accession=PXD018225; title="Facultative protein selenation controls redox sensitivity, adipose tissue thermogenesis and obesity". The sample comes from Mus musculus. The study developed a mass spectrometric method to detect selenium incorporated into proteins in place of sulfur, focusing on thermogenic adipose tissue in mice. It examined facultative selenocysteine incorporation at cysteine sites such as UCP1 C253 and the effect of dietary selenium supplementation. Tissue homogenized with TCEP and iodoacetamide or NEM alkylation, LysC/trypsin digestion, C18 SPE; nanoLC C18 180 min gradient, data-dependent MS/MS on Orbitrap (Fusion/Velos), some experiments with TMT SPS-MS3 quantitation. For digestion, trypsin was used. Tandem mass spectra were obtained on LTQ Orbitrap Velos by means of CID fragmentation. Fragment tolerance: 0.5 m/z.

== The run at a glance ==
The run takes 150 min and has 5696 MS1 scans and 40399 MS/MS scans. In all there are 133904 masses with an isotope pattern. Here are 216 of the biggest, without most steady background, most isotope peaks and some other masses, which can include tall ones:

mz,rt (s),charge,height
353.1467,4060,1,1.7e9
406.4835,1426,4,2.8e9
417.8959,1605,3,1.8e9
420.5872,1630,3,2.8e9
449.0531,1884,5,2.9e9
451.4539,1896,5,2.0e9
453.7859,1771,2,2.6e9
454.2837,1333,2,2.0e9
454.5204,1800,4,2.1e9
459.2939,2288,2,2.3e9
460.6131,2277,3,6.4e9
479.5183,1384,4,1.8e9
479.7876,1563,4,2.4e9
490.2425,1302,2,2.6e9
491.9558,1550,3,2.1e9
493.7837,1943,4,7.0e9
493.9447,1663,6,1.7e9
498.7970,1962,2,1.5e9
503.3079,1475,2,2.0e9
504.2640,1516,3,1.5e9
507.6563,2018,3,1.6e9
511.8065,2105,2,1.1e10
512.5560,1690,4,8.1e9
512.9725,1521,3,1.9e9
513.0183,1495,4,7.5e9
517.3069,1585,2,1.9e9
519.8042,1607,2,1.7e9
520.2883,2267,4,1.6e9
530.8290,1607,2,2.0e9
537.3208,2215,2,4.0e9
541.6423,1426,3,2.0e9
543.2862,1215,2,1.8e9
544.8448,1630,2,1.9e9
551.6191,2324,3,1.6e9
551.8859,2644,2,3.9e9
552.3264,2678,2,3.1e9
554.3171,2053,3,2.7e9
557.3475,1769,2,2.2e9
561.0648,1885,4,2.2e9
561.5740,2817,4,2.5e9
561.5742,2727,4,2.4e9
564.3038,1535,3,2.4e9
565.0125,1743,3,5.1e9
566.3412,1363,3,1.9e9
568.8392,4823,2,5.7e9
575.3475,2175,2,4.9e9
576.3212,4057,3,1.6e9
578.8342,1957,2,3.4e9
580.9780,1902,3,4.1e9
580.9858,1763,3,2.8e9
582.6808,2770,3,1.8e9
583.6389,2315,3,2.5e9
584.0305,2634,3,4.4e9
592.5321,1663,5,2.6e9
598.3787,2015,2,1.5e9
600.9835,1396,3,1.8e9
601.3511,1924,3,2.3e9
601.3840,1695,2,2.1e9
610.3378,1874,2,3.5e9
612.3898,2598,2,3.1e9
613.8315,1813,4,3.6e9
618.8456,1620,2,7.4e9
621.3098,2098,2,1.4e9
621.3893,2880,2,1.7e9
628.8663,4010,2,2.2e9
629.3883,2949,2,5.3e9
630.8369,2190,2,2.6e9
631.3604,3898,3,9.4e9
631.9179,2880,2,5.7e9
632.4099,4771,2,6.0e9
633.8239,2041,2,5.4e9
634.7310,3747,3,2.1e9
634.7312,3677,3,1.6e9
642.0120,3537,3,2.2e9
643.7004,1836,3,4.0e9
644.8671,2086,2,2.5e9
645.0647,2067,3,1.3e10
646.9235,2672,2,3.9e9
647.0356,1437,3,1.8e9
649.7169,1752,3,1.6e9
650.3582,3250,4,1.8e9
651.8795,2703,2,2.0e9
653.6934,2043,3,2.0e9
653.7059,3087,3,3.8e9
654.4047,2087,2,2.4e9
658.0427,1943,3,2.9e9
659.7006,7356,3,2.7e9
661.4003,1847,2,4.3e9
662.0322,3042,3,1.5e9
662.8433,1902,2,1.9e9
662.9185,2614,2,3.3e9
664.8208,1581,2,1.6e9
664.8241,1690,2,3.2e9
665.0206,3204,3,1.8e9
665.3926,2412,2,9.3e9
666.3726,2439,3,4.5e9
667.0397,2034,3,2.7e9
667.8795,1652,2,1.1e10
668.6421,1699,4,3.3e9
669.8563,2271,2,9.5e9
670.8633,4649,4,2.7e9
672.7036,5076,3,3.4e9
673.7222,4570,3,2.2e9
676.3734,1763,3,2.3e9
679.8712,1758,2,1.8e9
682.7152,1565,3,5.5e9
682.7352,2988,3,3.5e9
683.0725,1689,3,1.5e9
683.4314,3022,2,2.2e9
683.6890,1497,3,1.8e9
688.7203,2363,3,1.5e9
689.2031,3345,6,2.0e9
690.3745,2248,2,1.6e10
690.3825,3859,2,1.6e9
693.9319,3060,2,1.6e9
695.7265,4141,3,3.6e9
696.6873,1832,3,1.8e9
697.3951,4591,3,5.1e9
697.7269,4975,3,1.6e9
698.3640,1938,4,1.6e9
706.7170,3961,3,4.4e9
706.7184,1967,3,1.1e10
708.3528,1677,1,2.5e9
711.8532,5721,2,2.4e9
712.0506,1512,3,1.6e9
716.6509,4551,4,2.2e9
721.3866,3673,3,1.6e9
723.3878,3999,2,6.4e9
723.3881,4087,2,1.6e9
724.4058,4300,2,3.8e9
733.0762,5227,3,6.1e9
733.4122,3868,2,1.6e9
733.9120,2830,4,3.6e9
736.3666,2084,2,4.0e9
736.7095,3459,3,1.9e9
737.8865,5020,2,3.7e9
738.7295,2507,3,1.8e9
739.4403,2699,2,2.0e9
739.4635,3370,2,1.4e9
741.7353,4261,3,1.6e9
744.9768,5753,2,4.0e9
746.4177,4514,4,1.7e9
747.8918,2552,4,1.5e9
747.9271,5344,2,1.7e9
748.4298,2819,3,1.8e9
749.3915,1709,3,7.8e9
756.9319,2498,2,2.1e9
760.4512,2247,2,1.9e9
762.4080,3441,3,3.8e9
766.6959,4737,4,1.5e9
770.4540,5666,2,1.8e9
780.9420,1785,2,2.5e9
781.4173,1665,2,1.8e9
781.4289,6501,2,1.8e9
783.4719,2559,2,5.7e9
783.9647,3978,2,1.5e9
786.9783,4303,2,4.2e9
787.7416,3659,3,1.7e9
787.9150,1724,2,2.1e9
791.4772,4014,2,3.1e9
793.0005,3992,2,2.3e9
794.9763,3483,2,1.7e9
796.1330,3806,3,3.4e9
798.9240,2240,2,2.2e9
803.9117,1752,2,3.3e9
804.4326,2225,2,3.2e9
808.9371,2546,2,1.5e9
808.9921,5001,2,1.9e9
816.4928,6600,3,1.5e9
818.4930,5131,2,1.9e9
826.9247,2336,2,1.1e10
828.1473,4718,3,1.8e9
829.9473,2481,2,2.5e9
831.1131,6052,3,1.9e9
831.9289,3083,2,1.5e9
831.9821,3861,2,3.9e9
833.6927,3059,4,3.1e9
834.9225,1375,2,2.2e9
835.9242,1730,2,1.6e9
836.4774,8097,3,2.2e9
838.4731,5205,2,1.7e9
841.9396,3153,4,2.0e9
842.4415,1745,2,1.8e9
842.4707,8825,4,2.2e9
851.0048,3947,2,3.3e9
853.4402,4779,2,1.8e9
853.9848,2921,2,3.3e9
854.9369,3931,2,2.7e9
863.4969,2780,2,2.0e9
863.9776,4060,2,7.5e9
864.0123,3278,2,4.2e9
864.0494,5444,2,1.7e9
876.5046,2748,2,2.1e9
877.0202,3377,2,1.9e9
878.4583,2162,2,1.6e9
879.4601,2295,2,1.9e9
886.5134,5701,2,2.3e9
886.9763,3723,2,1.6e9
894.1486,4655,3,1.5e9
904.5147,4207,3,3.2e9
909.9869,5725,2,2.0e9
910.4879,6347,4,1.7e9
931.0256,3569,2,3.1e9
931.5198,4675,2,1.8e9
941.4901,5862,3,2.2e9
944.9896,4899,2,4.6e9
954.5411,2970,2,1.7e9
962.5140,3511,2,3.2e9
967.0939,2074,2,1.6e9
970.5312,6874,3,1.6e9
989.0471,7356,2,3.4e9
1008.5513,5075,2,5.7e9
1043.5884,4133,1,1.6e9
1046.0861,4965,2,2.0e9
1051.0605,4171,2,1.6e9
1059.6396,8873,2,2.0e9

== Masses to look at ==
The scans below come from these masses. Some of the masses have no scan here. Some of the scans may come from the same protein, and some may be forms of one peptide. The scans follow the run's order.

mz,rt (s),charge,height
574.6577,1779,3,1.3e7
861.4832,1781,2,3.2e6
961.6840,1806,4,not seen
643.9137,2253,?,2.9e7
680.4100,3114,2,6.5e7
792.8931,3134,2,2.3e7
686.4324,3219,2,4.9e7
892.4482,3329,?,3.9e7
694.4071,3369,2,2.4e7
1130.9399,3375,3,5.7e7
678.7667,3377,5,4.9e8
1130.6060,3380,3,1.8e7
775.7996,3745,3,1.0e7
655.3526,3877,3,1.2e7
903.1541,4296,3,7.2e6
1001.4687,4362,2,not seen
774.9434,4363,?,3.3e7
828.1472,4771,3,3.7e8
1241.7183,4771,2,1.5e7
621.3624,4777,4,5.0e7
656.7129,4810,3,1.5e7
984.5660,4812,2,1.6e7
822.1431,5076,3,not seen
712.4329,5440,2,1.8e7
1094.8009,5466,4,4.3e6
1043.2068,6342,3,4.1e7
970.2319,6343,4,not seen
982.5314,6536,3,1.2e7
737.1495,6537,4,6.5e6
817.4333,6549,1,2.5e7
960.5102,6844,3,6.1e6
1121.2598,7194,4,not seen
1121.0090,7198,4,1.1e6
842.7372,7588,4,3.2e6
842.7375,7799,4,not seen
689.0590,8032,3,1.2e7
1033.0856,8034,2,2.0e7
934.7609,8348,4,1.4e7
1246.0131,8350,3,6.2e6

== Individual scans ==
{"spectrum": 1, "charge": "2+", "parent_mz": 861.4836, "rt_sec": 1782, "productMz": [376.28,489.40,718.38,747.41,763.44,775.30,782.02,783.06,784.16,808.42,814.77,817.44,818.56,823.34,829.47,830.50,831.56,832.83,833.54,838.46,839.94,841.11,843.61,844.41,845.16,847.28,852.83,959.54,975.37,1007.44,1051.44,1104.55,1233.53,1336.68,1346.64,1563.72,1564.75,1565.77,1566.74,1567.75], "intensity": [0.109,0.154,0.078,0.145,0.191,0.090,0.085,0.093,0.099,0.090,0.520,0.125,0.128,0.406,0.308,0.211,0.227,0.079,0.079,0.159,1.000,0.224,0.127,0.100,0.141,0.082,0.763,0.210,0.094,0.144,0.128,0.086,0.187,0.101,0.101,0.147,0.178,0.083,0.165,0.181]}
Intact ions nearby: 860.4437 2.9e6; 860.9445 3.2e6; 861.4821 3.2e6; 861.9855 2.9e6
Peptide matches:
1) (tmt)-RISEMEEELK(tmt) (confidence 99%)
Source protein: Protein phosphatase 1 regulatory subunit 12A (Ppp1r12a, Q9DBR7)
Assignments: 376.28 y1; 489.40 y2; 747.41 y4; 829.47 b5-NH3; 830.50 b5-NH3 13C; 852.83 p-H2O 2+; 975.37 b6; 1007.44 y6; 1104.55 b7; 1233.53 b8; 1336.68 y9; 1346.64 b9

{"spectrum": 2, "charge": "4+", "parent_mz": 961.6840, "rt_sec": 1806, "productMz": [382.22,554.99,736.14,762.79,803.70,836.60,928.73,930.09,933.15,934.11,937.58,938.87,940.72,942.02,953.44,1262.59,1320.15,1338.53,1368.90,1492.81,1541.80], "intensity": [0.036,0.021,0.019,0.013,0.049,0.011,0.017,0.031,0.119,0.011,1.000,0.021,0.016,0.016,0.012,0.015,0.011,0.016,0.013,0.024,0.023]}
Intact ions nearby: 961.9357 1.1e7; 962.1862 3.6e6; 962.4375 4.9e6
Peptide matches:
1) (tmt)-STGVSFWTQDS(ph)DENEQERQSDTEDGSSK(tmt)R (confidence 20%)
2) (tmt)-STGVSFWTQDSDENEQERQS(ph)DTEDGSSK(tmt)R (confidence 10%)
3) (tmt)-MMLPPEC(nem)GDLLMEEYMGDTEDPETLQAQFR (confidence 10%)
4) (tmt)-STGVS(ph)FWTQDSDENEQERQSDTEDGSSK(tmt)R (confidence 5%)
Source protein: Protein phosphatase 1 regulatory subunit 12A (Ppp1r12a, Q9DBR7), if the peptide is right
Assignments (top candidate): 382.22 y5 2+; 554.99 y8 2+; 803.70 y19-H3PO4 3+; 937.58 p-H3PO4 4+

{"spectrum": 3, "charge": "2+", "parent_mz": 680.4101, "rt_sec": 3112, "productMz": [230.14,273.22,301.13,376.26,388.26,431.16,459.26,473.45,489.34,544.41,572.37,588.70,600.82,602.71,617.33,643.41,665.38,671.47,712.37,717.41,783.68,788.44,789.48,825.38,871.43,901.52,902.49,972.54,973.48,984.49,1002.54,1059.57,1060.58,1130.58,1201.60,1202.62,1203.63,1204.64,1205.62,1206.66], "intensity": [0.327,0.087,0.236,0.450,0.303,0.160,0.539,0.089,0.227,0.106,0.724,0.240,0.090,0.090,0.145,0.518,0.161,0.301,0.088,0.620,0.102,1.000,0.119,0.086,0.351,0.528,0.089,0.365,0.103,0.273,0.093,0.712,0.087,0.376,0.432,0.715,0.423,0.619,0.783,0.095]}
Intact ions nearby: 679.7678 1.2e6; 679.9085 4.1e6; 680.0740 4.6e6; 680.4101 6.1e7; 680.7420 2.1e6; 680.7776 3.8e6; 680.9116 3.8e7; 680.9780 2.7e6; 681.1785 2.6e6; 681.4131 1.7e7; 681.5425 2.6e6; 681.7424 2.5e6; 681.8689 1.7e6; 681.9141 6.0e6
Peptide matches:
1) (tmt)-ASALAC(nem)LK(tmt) (confidence 99%)
Source protein: Dihydrolipoyllysine-residue acetyltransferase component of pyruvate dehydrogenase complex, mitochondrial (Dlat, Q8BMF4)
Assignments: 273.22 a1; 301.13 b1; 376.26 y1; 388.26 b2; 431.16 a3; 459.26 b3; 489.34 y2; 572.37 b4; 643.41 b5; 671.47 p-H2O 2+; 717.41 y3; 788.44 y4; 789.48 y4 13C; 871.43 b6; 901.52 y5; 902.49 y5 13C; 972.54 y6; 973.48 y6 13C; 984.49 b7; 1059.57 y7; 1060.58 y7 13C

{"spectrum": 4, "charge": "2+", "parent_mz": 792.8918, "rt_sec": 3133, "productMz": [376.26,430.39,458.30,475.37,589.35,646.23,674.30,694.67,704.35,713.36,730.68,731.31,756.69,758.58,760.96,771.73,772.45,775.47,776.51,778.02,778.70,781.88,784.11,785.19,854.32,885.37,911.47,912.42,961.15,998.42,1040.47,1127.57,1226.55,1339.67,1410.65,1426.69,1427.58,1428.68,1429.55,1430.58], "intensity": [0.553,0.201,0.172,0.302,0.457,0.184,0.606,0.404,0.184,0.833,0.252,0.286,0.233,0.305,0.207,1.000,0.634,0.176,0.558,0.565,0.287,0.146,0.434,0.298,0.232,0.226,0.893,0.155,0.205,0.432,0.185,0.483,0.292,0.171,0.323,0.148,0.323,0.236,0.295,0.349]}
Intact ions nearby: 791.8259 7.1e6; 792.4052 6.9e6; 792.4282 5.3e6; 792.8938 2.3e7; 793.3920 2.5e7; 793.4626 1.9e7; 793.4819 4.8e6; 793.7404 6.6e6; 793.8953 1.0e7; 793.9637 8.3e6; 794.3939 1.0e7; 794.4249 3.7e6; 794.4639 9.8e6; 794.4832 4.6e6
Peptide matches:
1) (tmt)-C(nem)SEGPGLC(nem)LAR (confidence 99%)
Source protein: Deaminated glutathione amidase (Nit1, Q8VDK1)
Assignments: 458.30 b1; 646.23 a3; 674.30 b3; 713.36 b4-H2O; 731.31 b4; 784.11 p-H2O 2+; 854.32 y7; 885.37 b6; 911.47 y8; 912.42 y8 13C; 998.42 b7; 1040.47 y9; 1127.57 y10; 1226.55 b8; 1339.67 b9; 1410.65 b10

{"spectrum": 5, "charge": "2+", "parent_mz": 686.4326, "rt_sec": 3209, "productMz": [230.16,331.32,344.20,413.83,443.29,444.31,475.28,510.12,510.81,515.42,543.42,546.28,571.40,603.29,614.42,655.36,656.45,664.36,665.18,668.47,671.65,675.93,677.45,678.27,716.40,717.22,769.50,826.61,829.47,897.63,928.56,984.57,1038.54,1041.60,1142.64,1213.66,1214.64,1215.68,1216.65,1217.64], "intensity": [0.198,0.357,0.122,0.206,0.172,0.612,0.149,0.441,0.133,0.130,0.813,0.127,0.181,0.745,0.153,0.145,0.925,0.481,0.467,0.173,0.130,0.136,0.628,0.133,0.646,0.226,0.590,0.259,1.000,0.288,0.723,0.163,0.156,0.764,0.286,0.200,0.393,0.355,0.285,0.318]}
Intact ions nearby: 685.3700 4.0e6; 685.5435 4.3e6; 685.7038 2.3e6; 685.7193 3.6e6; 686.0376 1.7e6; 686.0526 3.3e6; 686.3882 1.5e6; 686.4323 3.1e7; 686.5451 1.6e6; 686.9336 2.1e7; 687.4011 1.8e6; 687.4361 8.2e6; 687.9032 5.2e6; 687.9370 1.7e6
Peptide matches:
1) (tmt)-TLVLIGASGVGR (confidence 99%)
Source protein: 55 kDa erythrocyte membrane protein (Mpp1, P70290)
Assignments: 331.32 y3 or b1; 444.31 b2; 475.28 y5; 515.42 a3; 543.42 b3; 546.28 y6; 603.29 y7; 656.45 b4; 677.45 p-H2O 2+; 716.40 y8; 717.22 y8 13C; 769.50 b5; 826.61 b6; 829.47 y9; 897.63 b7; 928.56 y10; 984.57 b8; 1041.60 y11

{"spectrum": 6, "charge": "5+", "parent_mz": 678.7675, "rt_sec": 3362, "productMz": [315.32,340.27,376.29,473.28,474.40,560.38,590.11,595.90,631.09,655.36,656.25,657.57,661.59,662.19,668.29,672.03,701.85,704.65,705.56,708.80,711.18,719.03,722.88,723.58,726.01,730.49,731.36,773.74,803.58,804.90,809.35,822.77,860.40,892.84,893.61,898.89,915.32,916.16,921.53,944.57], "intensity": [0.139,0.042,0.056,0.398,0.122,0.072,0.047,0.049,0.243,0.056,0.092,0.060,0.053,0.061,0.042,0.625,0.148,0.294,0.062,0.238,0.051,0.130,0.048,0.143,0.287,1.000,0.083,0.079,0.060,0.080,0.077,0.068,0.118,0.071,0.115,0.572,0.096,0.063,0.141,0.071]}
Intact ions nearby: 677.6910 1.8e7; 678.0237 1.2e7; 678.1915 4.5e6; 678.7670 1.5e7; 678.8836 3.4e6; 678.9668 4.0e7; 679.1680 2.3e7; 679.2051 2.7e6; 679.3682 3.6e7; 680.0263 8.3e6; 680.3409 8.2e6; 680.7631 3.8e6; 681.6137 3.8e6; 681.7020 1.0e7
Peptide matches:
1) (tmt)-ARGDGPWYQFPTPEK(tmt)EFIDHSPK(tmt) (confidence 99%)
Source protein: NADH dehydrogenase [ubiquinone] 1 beta subcomplex subunit 5, mitochondrial (Ndufb5, Q9CQH3)
Assignments: 315.32 b4 2+; 376.29 y1; 473.28 y2; 474.40 y2 13C; 560.38 y3; 631.09 b9 2+; 668.29 b5-H2O; 704.65 b10 2+; 730.49 b15 3+; 803.58 b12 2+; 860.40 b18 3+; 898.89 b19 3+; 921.53 y19 3+

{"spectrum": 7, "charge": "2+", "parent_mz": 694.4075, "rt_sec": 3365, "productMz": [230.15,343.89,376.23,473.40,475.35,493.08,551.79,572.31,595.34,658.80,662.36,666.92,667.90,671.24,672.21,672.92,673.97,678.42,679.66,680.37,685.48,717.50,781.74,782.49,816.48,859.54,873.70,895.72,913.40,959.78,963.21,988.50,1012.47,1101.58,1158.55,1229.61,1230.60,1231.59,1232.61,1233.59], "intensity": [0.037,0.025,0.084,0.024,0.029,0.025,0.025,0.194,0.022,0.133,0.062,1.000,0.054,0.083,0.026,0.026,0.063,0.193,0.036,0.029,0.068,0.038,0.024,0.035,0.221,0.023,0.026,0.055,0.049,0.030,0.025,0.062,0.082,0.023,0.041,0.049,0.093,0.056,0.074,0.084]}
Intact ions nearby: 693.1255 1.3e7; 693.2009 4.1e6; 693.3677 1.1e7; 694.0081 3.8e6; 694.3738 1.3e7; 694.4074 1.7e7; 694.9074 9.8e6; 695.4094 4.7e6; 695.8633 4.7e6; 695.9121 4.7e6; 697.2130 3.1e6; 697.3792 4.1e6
Peptide matches:
1) (tmt)-GLGDC(nem)LVK(tmt) (confidence 99%)
Source protein: ADP/ATP translocase 2 (Slc25a5, P51881)
Assignments: 376.23 y1; 475.35 y2; 572.31 b4; 685.48 p-H2O 2+; 816.48 y4; 913.40 b6; 988.50 y6; 1012.47 b7; 1101.58 y7

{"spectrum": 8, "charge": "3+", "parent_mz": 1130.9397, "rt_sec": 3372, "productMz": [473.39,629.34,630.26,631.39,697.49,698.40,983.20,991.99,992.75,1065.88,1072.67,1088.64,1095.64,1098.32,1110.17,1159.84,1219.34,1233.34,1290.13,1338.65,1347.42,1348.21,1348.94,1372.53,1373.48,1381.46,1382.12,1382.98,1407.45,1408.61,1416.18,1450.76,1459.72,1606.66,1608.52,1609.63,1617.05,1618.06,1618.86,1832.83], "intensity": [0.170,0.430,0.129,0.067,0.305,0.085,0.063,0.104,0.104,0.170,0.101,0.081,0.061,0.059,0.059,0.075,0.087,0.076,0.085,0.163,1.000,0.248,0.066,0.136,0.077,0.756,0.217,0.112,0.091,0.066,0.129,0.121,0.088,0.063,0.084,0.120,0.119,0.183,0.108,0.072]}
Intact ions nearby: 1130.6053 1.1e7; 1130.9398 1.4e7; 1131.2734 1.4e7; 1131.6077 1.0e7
Peptide matches:
1) (tmt)-ARGDGPWYQ(deam)FPTPEK(tmt)EFIDHSPK(tmt) (confidence 70%)
2) (tmt)-ARGDGPWYQFPTPEK(tmt)EFIDHSPK(tmt) via the M+1 peak (confidence 15%)
Source protein: NADH dehydrogenase [ubiquinone] 1 beta subcomplex subunit 5, mitochondrial (Ndufb5, Q9CQH3)
Assignments (top candidate): 473.39 y2; 629.34 b4; 630.26 b4 13C; 697.49 y4; 698.40 y4 13C; 983.20 y13-H2O 2+; 991.99 y13 2+; 1065.88 y14 2+; 1072.67 y7; 1095.64 b15 2+; 1290.13 b18 2+; 1338.65 b19-H2O 2+; 1347.42 b19 2+; 1381.46 y19 2+; 1407.45 b20-H2O 2+; 1416.18 b20 2+; 1450.76 b21-H2O 2+; 1459.72 b21 2+; 1606.66 b12; 1832.83 b14

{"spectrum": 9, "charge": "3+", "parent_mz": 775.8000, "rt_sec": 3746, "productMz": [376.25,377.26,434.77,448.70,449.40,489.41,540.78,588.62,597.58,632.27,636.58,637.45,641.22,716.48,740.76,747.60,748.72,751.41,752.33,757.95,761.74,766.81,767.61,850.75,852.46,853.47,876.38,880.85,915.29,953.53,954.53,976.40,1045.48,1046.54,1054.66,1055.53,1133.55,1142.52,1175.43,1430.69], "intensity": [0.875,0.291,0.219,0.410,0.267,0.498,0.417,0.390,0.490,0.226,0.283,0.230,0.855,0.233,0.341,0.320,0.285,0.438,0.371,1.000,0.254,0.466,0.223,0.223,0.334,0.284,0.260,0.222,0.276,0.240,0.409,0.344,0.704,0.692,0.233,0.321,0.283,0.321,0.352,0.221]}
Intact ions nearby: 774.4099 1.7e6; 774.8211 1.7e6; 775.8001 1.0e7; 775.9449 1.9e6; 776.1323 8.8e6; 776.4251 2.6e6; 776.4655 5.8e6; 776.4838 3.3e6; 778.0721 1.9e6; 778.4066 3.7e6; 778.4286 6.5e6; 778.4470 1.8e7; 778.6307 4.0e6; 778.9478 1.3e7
Peptide matches:
1) (tmt)-K(tmt)VPLPSLSPTMQAGTIAR (confidence 80%)
Source protein: Dihydrolipoyllysine-residue acetyltransferase component of pyruvate dehydrogenase complex, mitochondrial (Dlat, Q8BMF4), if the peptide is right
Assignments: 448.70 b4 2+; 540.78 b6 2+; 588.62 y6 or b7-H2O 2+; 597.58 b7 2+; 641.22 b8 2+; 716.48 y7; 1045.48 y10

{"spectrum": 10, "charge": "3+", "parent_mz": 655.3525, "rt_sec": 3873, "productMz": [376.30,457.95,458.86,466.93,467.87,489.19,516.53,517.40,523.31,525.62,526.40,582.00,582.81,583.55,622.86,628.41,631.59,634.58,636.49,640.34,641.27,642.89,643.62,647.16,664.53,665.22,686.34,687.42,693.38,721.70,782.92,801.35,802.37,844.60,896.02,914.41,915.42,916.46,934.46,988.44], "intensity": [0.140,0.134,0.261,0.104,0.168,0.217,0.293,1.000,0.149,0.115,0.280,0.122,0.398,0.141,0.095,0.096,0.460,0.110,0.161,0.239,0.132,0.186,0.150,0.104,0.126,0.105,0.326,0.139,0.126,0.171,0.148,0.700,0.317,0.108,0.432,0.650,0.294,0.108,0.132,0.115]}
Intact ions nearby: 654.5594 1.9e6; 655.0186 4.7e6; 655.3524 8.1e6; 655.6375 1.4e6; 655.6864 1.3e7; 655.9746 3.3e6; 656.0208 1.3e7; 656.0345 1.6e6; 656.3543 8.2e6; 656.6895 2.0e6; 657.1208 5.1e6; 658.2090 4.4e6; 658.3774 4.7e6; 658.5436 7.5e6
Peptide matches:
1) (tmt)-QLMAEEGPWGLM(ox)K(tmt) (confidence 98%)
Source protein: Solute carrier family 25 member 44 (Slc25a44, Q8BGF9)
Assignments: 376.30 y1; 489.19 y6 2+; 517.40 y7 2+; 523.31 y2; 582.00 y8 2+; 636.49 y3 or b9 2+; 665.22 b10 2+; 693.38 y4; 721.70 b11 2+; 988.44 b7

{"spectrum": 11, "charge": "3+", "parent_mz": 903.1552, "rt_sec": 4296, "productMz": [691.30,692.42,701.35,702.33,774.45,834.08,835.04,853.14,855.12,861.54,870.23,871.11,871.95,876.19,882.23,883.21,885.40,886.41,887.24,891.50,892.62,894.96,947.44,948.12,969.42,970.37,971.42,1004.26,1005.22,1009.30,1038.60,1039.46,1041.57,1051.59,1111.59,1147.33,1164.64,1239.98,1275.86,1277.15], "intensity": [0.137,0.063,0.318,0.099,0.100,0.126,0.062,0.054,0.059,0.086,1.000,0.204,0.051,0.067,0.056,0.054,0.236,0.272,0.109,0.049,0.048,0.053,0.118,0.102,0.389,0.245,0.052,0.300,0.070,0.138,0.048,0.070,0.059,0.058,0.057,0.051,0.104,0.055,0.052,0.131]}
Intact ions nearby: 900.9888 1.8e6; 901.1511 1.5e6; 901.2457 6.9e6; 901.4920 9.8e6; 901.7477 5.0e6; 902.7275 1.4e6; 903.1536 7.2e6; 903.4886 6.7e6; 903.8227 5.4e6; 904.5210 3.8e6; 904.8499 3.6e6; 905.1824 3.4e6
Peptide matches:
1) (tmt)-AQFDYDPQK(tmt)DNLIPC(nem)K(tmt) (confidence 90%)
Source protein: 55 kDa erythrocyte membrane protein (Mpp1, P70290)
Assignments: 691.30 b4; 692.42 b4 13C; 701.35 y3; 702.33 y3 13C; 834.08 b10 2+; 870.23 y10 2+; 947.44 b12 2+; 969.42 b6; 970.37 b6 13C; 1004.26 b13 2+; 1009.30 y12 2+; 1041.57 y6

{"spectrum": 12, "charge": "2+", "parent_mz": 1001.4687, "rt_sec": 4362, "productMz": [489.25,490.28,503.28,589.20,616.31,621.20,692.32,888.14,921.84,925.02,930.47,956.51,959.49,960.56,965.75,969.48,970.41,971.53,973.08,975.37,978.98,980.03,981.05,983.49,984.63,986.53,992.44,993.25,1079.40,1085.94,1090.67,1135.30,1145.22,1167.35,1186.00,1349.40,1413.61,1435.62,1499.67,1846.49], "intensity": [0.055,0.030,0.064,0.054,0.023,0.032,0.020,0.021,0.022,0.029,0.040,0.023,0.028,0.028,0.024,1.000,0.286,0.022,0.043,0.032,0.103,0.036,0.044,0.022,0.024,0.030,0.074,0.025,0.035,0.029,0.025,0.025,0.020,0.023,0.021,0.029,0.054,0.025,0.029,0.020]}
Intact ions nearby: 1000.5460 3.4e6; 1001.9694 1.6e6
Peptide matches:
1) (tmt)-GTDIM(ox)YTGTLDC(nem)WR (confidence 90%)
Source protein: ADP/ATP translocase 2 (Slc25a5, P51881)
Assignments: 503.28 b3; 589.20 y3; 616.31 b4; 975.37 y7; 992.44 p-H2O 2+; 1413.61 b11; 1499.67 y11

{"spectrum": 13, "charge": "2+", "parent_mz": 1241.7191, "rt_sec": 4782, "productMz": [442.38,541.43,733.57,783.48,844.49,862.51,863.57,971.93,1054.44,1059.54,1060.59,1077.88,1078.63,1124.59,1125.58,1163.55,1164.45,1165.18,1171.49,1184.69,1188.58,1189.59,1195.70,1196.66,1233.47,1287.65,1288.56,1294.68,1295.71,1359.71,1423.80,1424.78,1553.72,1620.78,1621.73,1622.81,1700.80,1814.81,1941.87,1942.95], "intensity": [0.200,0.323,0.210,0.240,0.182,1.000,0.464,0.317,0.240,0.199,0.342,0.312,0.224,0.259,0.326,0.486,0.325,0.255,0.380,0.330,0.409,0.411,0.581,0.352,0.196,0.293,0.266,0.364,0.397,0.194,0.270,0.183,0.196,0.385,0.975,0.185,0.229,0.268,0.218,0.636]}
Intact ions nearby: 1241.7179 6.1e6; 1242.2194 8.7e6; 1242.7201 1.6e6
Peptide matches:
1) (tmt)-VLVGANFEEVAFDEK(tmt)K(tmt) (confidence 99%)
Source protein: Protein disulfide-isomerase (P4hb, P09103)
Assignments: 442.38 b2; 541.43 b3; 733.57 y2; 783.48 b6; 844.49 y3-H2O; 862.51 y3; 863.57 y3 13C; 971.93 y13 2+; 1059.54 b8; 1077.88 y15 2+; 1124.59 y5; 1188.58 b9; 1195.70 y6; 1196.66 y6 13C; 1233.47 p-NH3 2+; 1287.65 b10; 1288.56 b10 13C; 1294.68 y7; 1423.80 y8; 1424.78 y8 13C; 1620.78 b13; 1941.87 y13

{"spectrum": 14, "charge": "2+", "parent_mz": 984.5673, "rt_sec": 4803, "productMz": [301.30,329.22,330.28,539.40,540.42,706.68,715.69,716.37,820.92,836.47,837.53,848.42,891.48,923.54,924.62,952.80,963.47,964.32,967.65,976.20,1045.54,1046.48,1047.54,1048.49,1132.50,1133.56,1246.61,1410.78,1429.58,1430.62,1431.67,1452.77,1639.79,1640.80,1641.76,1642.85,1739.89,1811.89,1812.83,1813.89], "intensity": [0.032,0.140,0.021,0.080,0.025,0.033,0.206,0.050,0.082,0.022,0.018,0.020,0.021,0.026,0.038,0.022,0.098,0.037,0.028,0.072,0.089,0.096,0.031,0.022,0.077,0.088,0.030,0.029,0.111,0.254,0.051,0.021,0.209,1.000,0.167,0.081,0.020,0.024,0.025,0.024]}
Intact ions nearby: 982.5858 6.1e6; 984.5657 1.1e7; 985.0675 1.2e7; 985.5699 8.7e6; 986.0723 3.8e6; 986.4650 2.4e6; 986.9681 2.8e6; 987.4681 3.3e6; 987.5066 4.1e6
Peptide matches:
1) (tmt)-VPLPSLSPTMQAGTIAR (confidence 90%)
Source protein: Dihydrolipoyllysine-residue acetyltransferase component of pyruvate dehydrogenase complex, mitochondrial (Dlat, Q8BMF4)
Assignments: 301.30 a1; 329.22 b1; 539.40 b3; 540.42 b3 13C; 715.69 y14 2+; 716.37 y7; 820.92 y16 2+; 836.47 b6; 923.54 b7; 1045.54 y10; 1132.50 y11; 1429.58 y14; 1639.79 y16

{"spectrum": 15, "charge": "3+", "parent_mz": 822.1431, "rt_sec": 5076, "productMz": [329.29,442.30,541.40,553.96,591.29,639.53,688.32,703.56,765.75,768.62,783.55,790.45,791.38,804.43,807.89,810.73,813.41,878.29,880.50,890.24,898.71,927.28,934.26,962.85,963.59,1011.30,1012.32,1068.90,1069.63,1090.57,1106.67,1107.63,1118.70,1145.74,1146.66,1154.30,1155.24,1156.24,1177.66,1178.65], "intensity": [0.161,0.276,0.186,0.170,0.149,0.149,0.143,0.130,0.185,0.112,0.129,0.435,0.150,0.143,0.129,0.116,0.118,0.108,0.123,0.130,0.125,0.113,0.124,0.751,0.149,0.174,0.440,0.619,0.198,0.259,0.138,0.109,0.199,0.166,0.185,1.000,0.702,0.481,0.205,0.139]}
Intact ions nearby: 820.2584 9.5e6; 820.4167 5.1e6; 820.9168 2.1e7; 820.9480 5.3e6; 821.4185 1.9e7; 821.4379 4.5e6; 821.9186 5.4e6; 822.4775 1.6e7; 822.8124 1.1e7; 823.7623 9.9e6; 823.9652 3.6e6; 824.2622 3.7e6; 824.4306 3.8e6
Peptide matches:
1) (tmt)-VLVGANFEEVAFD(-h2o)EK(tmt)K(tmt) (confidence 50%)
2) (tmt)-VLVGANFEEVAFDE(-h2o)K(tmt)K(tmt) (confidence 40%)
Source protein: Protein disulfide-isomerase (P4hb, P09103)
Assignments (top candidate): 329.29 b1; 442.30 b2; 541.40 b3; 553.96 y5 2+; 703.56 y8 2+; 783.55 b6; 898.71 y11 2+; 934.26 y12 2+; 962.85 y13 2+; 1012.32 y14 2+; 1068.90 y15 2+; 1106.67 y5; 1107.63 y5 13C; 1177.66 y6; 1178.65 y6 13C

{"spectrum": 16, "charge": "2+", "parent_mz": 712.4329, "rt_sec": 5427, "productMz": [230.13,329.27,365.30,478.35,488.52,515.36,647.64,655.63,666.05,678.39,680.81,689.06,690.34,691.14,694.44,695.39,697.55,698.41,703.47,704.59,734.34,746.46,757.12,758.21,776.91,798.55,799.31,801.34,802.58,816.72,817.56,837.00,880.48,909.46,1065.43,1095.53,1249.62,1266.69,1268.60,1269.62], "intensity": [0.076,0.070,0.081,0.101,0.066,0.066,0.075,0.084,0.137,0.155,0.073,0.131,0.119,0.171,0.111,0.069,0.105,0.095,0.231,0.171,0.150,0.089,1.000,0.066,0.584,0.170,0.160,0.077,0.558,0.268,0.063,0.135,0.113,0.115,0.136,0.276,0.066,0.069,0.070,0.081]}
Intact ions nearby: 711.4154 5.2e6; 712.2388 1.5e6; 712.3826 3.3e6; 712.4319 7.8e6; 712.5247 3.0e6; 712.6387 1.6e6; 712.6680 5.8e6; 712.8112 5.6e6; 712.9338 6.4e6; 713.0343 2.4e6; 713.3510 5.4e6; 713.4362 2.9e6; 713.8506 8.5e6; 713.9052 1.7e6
Peptide matches:
1) (tmt)-VSVYPFTLIR (confidence 90%)
Source protein: Solute carrier family 25 member 44 (Slc25a44, Q8BGF9)
Assignments: 329.27 b1; 515.36 b3; 678.39 b4; 703.47 p-H2O 2+; 746.46 y6; 909.46 y7; 1095.53 y9; 1249.62 b9

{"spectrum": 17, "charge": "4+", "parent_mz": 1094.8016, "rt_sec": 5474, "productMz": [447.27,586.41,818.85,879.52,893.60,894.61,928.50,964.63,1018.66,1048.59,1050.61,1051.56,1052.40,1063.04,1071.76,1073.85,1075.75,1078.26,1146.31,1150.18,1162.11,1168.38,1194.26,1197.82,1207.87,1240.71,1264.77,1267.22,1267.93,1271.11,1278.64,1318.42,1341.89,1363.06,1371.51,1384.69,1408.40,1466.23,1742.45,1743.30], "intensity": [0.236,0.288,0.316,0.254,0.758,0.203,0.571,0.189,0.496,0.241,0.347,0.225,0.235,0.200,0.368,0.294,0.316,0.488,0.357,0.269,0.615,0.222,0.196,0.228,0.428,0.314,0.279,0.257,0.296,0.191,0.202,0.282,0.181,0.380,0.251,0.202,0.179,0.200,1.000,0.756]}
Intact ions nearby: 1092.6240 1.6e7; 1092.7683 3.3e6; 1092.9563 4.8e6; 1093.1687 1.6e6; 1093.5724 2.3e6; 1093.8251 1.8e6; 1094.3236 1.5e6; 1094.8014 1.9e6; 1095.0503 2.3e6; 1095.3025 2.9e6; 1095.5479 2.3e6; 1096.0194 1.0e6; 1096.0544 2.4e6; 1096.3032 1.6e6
Peptide matches:
1) (tmt)-SQVTPSVPSEALDDSTGQAC(nem)EGGAVGGQDGEQAPPLPIK(tmt) (confidence 60%)
Source protein: Low-density lipoprotein receptor-related protein 10 (Lrp10, Q7TQH7), if the peptide is right
Assignments: 447.27 y6 2+; 586.41 y3; 893.60 y6; 894.61 y6 13C; 928.50 b7; 964.63 y7; 1050.61 b19 2+; 1267.22 y23 2+; 1278.64 y10; 1371.51 b25 2+; 1742.45 b33 2+

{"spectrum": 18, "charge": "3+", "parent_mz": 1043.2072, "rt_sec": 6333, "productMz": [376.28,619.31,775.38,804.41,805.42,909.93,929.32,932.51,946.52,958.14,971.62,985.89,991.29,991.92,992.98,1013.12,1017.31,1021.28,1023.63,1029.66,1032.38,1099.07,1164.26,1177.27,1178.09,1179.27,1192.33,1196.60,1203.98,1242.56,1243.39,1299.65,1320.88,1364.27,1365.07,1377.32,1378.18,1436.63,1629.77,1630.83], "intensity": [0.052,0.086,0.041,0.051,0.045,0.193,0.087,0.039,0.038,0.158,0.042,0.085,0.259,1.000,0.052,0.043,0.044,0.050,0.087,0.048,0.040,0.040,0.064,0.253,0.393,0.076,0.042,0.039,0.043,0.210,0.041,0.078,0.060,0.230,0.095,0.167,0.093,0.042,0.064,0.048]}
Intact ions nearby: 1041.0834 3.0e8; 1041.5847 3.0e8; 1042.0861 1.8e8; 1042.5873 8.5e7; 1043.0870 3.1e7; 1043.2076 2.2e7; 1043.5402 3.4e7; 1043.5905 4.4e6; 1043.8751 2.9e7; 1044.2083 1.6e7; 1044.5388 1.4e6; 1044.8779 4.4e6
Peptide matches: none found

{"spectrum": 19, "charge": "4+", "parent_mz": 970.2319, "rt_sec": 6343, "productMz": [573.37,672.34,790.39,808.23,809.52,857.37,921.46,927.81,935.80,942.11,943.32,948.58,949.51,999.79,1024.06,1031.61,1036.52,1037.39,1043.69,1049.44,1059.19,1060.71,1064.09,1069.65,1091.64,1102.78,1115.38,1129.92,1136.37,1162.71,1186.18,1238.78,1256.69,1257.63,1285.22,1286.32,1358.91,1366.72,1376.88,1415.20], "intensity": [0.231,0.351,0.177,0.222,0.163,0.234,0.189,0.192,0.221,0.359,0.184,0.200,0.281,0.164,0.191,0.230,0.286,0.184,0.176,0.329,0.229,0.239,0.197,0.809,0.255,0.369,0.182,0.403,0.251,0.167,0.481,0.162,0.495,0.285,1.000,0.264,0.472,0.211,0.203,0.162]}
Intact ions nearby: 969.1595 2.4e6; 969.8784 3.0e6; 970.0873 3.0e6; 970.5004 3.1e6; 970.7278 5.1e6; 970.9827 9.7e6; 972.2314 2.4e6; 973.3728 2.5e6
Peptide matches:
1) (tmt)-FDDNSIQLFGPGIQPHHC(nem)DLTNMDGVVTVTPR (confidence 99%)
Source protein: Afadin (Afdn, Q9QZQ1)
Assignments: 573.37 y5; 672.34 y6; 790.39 b5-H2O; 808.23 b5; 857.37 y23 3+; 921.46 b6; 942.11 y16 2+; 1049.44 b7; 1059.19 y18 2+; 1069.65 b26 3+; 1102.78 b27 3+; 1129.92 y30 3+; 1136.37 b28 3+; 1162.71 b8; 1238.78 b19 2+; 1256.69 y22 2+; 1285.22 y23 2+; 1358.91 y24 2+; 1366.72 b10; 1415.20 y25 2+

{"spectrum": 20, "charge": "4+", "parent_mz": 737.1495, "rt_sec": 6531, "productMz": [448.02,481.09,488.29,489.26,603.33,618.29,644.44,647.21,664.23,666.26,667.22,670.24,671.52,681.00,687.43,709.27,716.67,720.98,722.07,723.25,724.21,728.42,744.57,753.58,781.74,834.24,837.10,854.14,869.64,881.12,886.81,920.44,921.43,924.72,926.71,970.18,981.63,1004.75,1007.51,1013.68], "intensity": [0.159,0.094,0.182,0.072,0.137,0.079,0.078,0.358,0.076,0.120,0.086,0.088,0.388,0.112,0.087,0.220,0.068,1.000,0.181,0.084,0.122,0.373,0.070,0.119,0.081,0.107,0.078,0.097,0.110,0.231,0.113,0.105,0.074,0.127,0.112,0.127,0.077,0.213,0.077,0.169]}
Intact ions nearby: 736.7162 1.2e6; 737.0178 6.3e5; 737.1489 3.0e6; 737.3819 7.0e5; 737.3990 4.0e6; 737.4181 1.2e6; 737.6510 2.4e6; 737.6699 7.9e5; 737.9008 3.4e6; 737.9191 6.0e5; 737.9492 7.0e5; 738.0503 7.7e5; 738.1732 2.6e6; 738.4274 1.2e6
Peptide matches:
1) (tmt)-ASALAC(nem)LK(tmt)VPEANSSWMDTVIR (confidence 90%)
Source protein: Dihydrolipoyllysine-residue acetyltransferase component of pyruvate dehydrogenase complex, mitochondrial (Dlat, Q8BMF4)
Assignments: 488.29 y4; 489.26 y4 13C; 603.33 y5; 671.52 b8 2+; 720.98 b9 2+; 744.57 y13-H2O 2+; 753.58 y13 2+; 834.24 b11 2+; 869.64 b12 2+; 920.44 y7; 921.43 y7 13C; 926.71 b13 2+; 970.18 b14 2+; 981.63 y15 2+; 1004.75 b15-H2O 2+; 1007.51 y8; 1013.68 b15 2+

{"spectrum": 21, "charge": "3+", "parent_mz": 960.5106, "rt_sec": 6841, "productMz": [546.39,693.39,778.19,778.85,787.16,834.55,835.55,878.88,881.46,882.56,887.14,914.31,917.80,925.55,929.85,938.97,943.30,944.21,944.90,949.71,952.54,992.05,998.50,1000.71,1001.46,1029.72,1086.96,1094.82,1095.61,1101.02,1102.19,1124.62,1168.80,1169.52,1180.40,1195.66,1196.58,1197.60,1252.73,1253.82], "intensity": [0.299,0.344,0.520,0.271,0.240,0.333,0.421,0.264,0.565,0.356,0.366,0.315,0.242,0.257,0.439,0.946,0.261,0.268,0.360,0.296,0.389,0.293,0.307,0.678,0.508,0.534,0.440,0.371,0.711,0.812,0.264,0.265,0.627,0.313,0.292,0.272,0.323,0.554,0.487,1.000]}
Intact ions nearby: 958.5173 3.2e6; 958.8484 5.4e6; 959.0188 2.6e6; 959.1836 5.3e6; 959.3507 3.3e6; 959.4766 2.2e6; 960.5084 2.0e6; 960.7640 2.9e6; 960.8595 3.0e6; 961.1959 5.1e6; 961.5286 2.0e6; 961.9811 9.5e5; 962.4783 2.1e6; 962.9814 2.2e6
Peptide matches: unknown

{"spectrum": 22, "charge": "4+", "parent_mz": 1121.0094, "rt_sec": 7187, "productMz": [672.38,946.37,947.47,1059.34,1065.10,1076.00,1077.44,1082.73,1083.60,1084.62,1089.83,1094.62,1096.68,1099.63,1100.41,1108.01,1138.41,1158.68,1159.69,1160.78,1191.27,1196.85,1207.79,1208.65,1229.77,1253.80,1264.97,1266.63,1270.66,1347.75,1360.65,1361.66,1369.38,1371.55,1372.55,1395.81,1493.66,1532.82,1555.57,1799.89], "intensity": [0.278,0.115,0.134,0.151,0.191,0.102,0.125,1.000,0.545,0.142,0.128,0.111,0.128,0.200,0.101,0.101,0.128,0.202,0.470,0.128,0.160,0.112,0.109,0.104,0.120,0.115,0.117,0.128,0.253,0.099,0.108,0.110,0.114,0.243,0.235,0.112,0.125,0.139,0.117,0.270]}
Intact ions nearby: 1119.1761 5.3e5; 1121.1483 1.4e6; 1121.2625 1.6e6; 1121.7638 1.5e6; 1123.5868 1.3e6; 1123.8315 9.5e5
Peptide matches:
1) (tmt)-DC(nem)FPYNNYPDSDDDTEAPPPYSPIGDDVQLLPTPSDR via the M+1 peak (confidence 60%)
Source protein: Rho GTPase-activating protein 5 (Arhgap5, P97393), if the peptide is right
Assignments: 672.38 y6; 1077.44 b6-NH3; 1082.73 y20 2+; 1094.62 b6; 1207.79 b18 2+; 1371.55 b8; 1372.55 b8 13C; 1555.57 y29 2+ or a10

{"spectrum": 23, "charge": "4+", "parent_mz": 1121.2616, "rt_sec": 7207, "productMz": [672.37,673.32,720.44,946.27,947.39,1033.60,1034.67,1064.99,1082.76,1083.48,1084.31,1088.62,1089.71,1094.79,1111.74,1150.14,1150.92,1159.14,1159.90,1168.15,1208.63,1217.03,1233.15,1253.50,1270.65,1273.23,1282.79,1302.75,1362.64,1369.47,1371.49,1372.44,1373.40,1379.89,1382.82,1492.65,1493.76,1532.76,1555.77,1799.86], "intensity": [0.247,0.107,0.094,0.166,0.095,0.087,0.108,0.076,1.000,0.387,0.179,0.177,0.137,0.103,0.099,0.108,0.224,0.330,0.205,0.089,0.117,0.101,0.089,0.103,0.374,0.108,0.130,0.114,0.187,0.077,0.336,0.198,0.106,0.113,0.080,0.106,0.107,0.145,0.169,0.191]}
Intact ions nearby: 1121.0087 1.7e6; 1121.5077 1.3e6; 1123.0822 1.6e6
Peptide matches:
1) (tmt)-DC(nem)FPYNNYPDSDDDTEAPPPYSPIGDDVQLLPTPSDR via the M+2 peak (confidence 60%)
Source protein: Rho GTPase-activating protein 5 (Arhgap5, P97393), if the peptide is right
Assignments: 672.37 y6; 673.32 y6 13C; 720.44 b3; 1082.76 y20 2+; 1159.14 b17 2+; 1208.63 b7; 1233.15 y23 2+; 1371.49 b8; 1372.44 b8 13C

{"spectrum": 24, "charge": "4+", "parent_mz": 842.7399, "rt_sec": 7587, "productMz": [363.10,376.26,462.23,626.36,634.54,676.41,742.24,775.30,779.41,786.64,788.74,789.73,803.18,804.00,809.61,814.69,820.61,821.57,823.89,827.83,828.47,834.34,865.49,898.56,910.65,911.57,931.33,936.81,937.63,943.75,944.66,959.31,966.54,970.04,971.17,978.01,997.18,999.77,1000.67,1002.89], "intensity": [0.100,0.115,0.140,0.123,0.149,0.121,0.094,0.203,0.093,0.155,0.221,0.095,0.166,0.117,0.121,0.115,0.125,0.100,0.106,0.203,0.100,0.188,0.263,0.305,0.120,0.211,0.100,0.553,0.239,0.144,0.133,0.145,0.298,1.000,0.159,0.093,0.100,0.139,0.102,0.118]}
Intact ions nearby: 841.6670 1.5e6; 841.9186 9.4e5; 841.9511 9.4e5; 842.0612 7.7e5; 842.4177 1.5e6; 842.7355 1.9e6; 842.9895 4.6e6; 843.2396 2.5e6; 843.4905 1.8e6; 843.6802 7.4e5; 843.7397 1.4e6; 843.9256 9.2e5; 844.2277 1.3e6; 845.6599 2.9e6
Peptide matches:
1) (tmt)-QN(-nh3)HVVDVSVAVSTPAGLITPIVFNAHIK(tmt) (confidence 20%)
2) (tmt)-Q(-nh3)NHVVDVSVAVSTPAGLITPIVFNAHIK(tmt) (confidence 10%)
Source protein: Dihydrolipoyllysine-residue acetyltransferase component of pyruvate dehydrogenase complex, mitochondrial (Dlat, Q8BMF4), if the peptide is right
Assignments (top candidate): 376.26 y1; 626.36 y3; 634.54 y9 2+; 823.89 b14 2+; 910.65 y15 2+

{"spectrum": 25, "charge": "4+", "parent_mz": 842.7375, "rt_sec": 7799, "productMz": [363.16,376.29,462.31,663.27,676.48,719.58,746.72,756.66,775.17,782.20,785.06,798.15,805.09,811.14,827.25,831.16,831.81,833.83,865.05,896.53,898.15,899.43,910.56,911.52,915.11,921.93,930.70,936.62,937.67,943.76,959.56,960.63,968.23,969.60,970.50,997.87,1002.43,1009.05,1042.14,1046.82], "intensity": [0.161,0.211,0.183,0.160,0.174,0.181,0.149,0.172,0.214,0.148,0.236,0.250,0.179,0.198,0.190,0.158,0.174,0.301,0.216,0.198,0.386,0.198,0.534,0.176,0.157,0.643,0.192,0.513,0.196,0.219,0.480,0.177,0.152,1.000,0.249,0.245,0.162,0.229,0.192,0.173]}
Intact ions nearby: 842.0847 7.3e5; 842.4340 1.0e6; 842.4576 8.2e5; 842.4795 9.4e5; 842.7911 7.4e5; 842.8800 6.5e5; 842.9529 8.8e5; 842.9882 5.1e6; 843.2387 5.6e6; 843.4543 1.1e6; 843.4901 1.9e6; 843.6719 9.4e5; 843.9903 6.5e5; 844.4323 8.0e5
Peptide matches: none found

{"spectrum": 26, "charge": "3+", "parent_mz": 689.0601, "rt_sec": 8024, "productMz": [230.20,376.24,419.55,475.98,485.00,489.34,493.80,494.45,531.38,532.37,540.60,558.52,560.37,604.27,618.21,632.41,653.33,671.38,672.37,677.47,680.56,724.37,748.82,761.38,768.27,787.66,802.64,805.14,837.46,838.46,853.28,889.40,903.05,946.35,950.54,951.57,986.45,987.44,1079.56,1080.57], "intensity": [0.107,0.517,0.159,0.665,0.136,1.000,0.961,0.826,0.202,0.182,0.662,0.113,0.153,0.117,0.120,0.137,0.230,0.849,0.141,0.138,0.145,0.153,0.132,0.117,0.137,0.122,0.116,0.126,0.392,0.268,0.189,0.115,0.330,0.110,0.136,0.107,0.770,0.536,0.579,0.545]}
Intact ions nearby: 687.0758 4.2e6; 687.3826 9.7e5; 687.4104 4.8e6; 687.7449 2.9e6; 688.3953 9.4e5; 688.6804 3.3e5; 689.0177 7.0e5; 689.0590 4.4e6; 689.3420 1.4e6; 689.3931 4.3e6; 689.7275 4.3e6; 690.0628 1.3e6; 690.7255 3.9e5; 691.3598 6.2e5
Peptide matches:
1) (tmt)-LSFFLLEPGAETGLVSR (confidence 99%)
Source protein: Protocadherin gamma-C3 (Pcdhgc3, Q91XX1)
Assignments: 475.98 b6 2+; 493.80 y10 2+; 531.38 y5; 558.52 y11 2+; 632.41 y6; 653.33 b10 2+; 671.38 y13 2+; 724.37 b4; 761.38 y7; 768.27 b12 2+; 787.66 b13-H2O 2+; 837.46 b5; 838.46 b5 13C; 889.40 y9; 946.35 b16 2+; 950.54 b6; 986.45 y10; 987.44 y10 13C; 1079.56 b7

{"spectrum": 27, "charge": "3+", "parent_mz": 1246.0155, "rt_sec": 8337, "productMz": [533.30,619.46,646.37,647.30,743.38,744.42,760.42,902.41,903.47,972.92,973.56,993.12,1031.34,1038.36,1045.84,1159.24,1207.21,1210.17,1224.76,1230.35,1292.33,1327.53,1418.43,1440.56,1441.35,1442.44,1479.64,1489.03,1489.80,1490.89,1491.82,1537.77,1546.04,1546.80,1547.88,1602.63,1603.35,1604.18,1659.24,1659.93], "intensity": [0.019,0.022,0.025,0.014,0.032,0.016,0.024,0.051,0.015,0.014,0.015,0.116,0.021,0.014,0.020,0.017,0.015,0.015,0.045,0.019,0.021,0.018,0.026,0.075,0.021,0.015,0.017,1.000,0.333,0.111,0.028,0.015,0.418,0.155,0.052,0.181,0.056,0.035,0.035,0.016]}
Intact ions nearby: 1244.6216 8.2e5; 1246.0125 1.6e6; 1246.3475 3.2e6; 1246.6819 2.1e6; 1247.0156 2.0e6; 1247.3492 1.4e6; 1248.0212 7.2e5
Peptide matches:
1) NFSAIINPPQAC(nem)ILAIGASEDK(tmt)LIPADNEK(tmt) (confidence 90%)
Source protein: Dihydrolipoyllysine-residue acetyltransferase component of pyruvate dehydrogenase complex, mitochondrial (Dlat, Q8BMF4)
Assignments: 533.30 b5; 619.46 y3; 646.37 b6; 647.30 b6 13C; 760.42 b7; 902.41 y6; 903.47 y6 13C; 993.12 y23 3+; 1292.33 y19 2+; 1440.56 y22 2+; 1489.03 y23 2+; 1546.04 y24 2+; 1602.63 y25 2+; 1659.24 y26 2+

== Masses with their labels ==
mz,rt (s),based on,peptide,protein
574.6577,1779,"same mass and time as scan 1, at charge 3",(tmt)-RISEMEEELK(tmt),Ppp1r12a
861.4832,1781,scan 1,(tmt)-RISEMEEELK(tmt),Ppp1r12a
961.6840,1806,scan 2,(tmt)-STGVSFWTQDS(ph)DENEQERQSDTEDGSSK(tmt)R (only a guess),"Ppp1r12a, if the peptide is right"
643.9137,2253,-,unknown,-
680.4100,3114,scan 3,(tmt)-ASALAC(nem)LK(tmt),Dlat
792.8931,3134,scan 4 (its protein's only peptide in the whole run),(tmt)-C(nem)SEGPGLC(nem)LAR,Nit1 (rests on one peptide)
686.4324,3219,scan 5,(tmt)-TLVLIGASGVGR,Mpp1
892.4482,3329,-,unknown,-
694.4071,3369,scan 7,(tmt)-GLGDC(nem)LVK(tmt),Slc25a5
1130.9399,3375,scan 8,(tmt)-ARGDGPWYQ(deam)FPTPEK(tmt)EFIDHSPK(tmt) (uncertain),Ndufb5
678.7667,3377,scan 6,(tmt)-ARGDGPWYQFPTPEK(tmt)EFIDHSPK(tmt),Ndufb5
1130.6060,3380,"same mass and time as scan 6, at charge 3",(tmt)-ARGDGPWYQFPTPEK(tmt)EFIDHSPK(tmt),Ndufb5
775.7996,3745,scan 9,(tmt)-K(tmt)VPLPSLSPTMQAGTIAR (uncertain),"Dlat, if the peptide is right"
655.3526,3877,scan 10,(tmt)-QLMAEEGPWGLM(ox)K(tmt),Slc25a44
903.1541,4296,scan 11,(tmt)-AQFDYDPQK(tmt)DNLIPC(nem)K(tmt),Mpp1
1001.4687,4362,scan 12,(tmt)-GTDIM(ox)YTGTLDC(nem)WR,Slc25a5
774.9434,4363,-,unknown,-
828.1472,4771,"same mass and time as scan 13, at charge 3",(tmt)-VLVGANFEEVAFDEK(tmt)K(tmt),P4hb
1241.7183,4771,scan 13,(tmt)-VLVGANFEEVAFDEK(tmt)K(tmt),P4hb
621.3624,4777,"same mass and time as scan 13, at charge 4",(tmt)-VLVGANFEEVAFDEK(tmt)K(tmt),P4hb
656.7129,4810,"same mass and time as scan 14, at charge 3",(tmt)-VPLPSLSPTMQAGTIAR,Dlat
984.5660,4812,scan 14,(tmt)-VPLPSLSPTMQAGTIAR,Dlat
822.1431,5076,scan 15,(tmt)-VLVGANFEEVAFD(-h2o)EK(tmt)K(tmt) (site uncertain),P4hb
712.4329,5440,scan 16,(tmt)-VSVYPFTLIR,Slc25a44
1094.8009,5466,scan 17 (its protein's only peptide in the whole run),(tmt)-SQVTPSVPSEALDDSTGQAC(nem)EGGAVGGQDGEQAPPLPIK(tmt) (uncertain),"Lrp10, if the peptide is right (rests on one peptide)"
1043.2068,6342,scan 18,unknown,-
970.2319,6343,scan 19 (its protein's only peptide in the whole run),(tmt)-FDDNSIQLFGPGIQPHHC(nem)DLTNMDGVVTVTPR,Afdn (rests on one peptide)
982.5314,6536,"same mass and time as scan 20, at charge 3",(tmt)-ASALAC(nem)LK(tmt)VPEANSSWMDTVIR,Dlat
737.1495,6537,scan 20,(tmt)-ASALAC(nem)LK(tmt)VPEANSSWMDTVIR,Dlat
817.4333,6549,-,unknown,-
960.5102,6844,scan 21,unknown,-
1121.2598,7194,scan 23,(tmt)-DC(nem)FPYNNYPDSDDDTEAPPPYSPIGDDVQLLPTPSDR via the M+2 peak (uncertain),"Arhgap5, if the peptide is right"
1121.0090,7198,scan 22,(tmt)-DC(nem)FPYNNYPDSDDDTEAPPPYSPIGDDVQLLPTPSDR via the M+1 peak (uncertain),"Arhgap5, if the peptide is right"
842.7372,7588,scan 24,(tmt)-QN(-nh3)HVVDVSVAVSTPAGLITPIVFNAHIK(tmt) (only a guess),"Dlat, if the peptide is right"
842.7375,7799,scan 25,unknown,-
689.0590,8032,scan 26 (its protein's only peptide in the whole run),(tmt)-LSFFLLEPGAETGLVSR,Pcdhgc3 (rests on one peptide)
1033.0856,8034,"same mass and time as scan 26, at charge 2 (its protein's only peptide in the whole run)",(tmt)-LSFFLLEPGAETGLVSR,Pcdhgc3 (rests on one peptide)
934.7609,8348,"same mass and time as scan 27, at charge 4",NFSAIINPPQAC(nem)ILAIGASEDK(tmt)LIPADNEK(tmt),Dlat
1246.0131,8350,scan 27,NFSAIINPPQAC(nem)ILAIGASEDK(tmt)LIPADNEK(tmt),Dlat

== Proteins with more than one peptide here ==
- Scans 3, 14, 20 and 27: 4 peptides of Dihydrolipoyllysine-residue acetyltransferase component of pyruvate dehydrogenase complex, mitochondrial (Dlat, Q8BMF4). These scans cover residues 93-109, 478-499 and 570-599 of its 642 residues. Scans 9 and 24 may belong here too.
- Scans 5 and 11: 2 peptides of 55 kDa erythrocyte membrane protein (Mpp1, P70290). These scans cover residues 165-180 and 284-295 of its 466 residues.
- Scans 7 and 12: 2 peptides of ADP/ATP translocase 2 (Slc25a5, P51881). These scans cover residues 156-163 and 246-259 of its 298 residues.
- Scans 10 and 16: 2 peptides of Solute carrier family 25 member 44 (Slc25a44, Q8BGF9). These scans cover residues 33-42 and 264-276 of its 314 residues.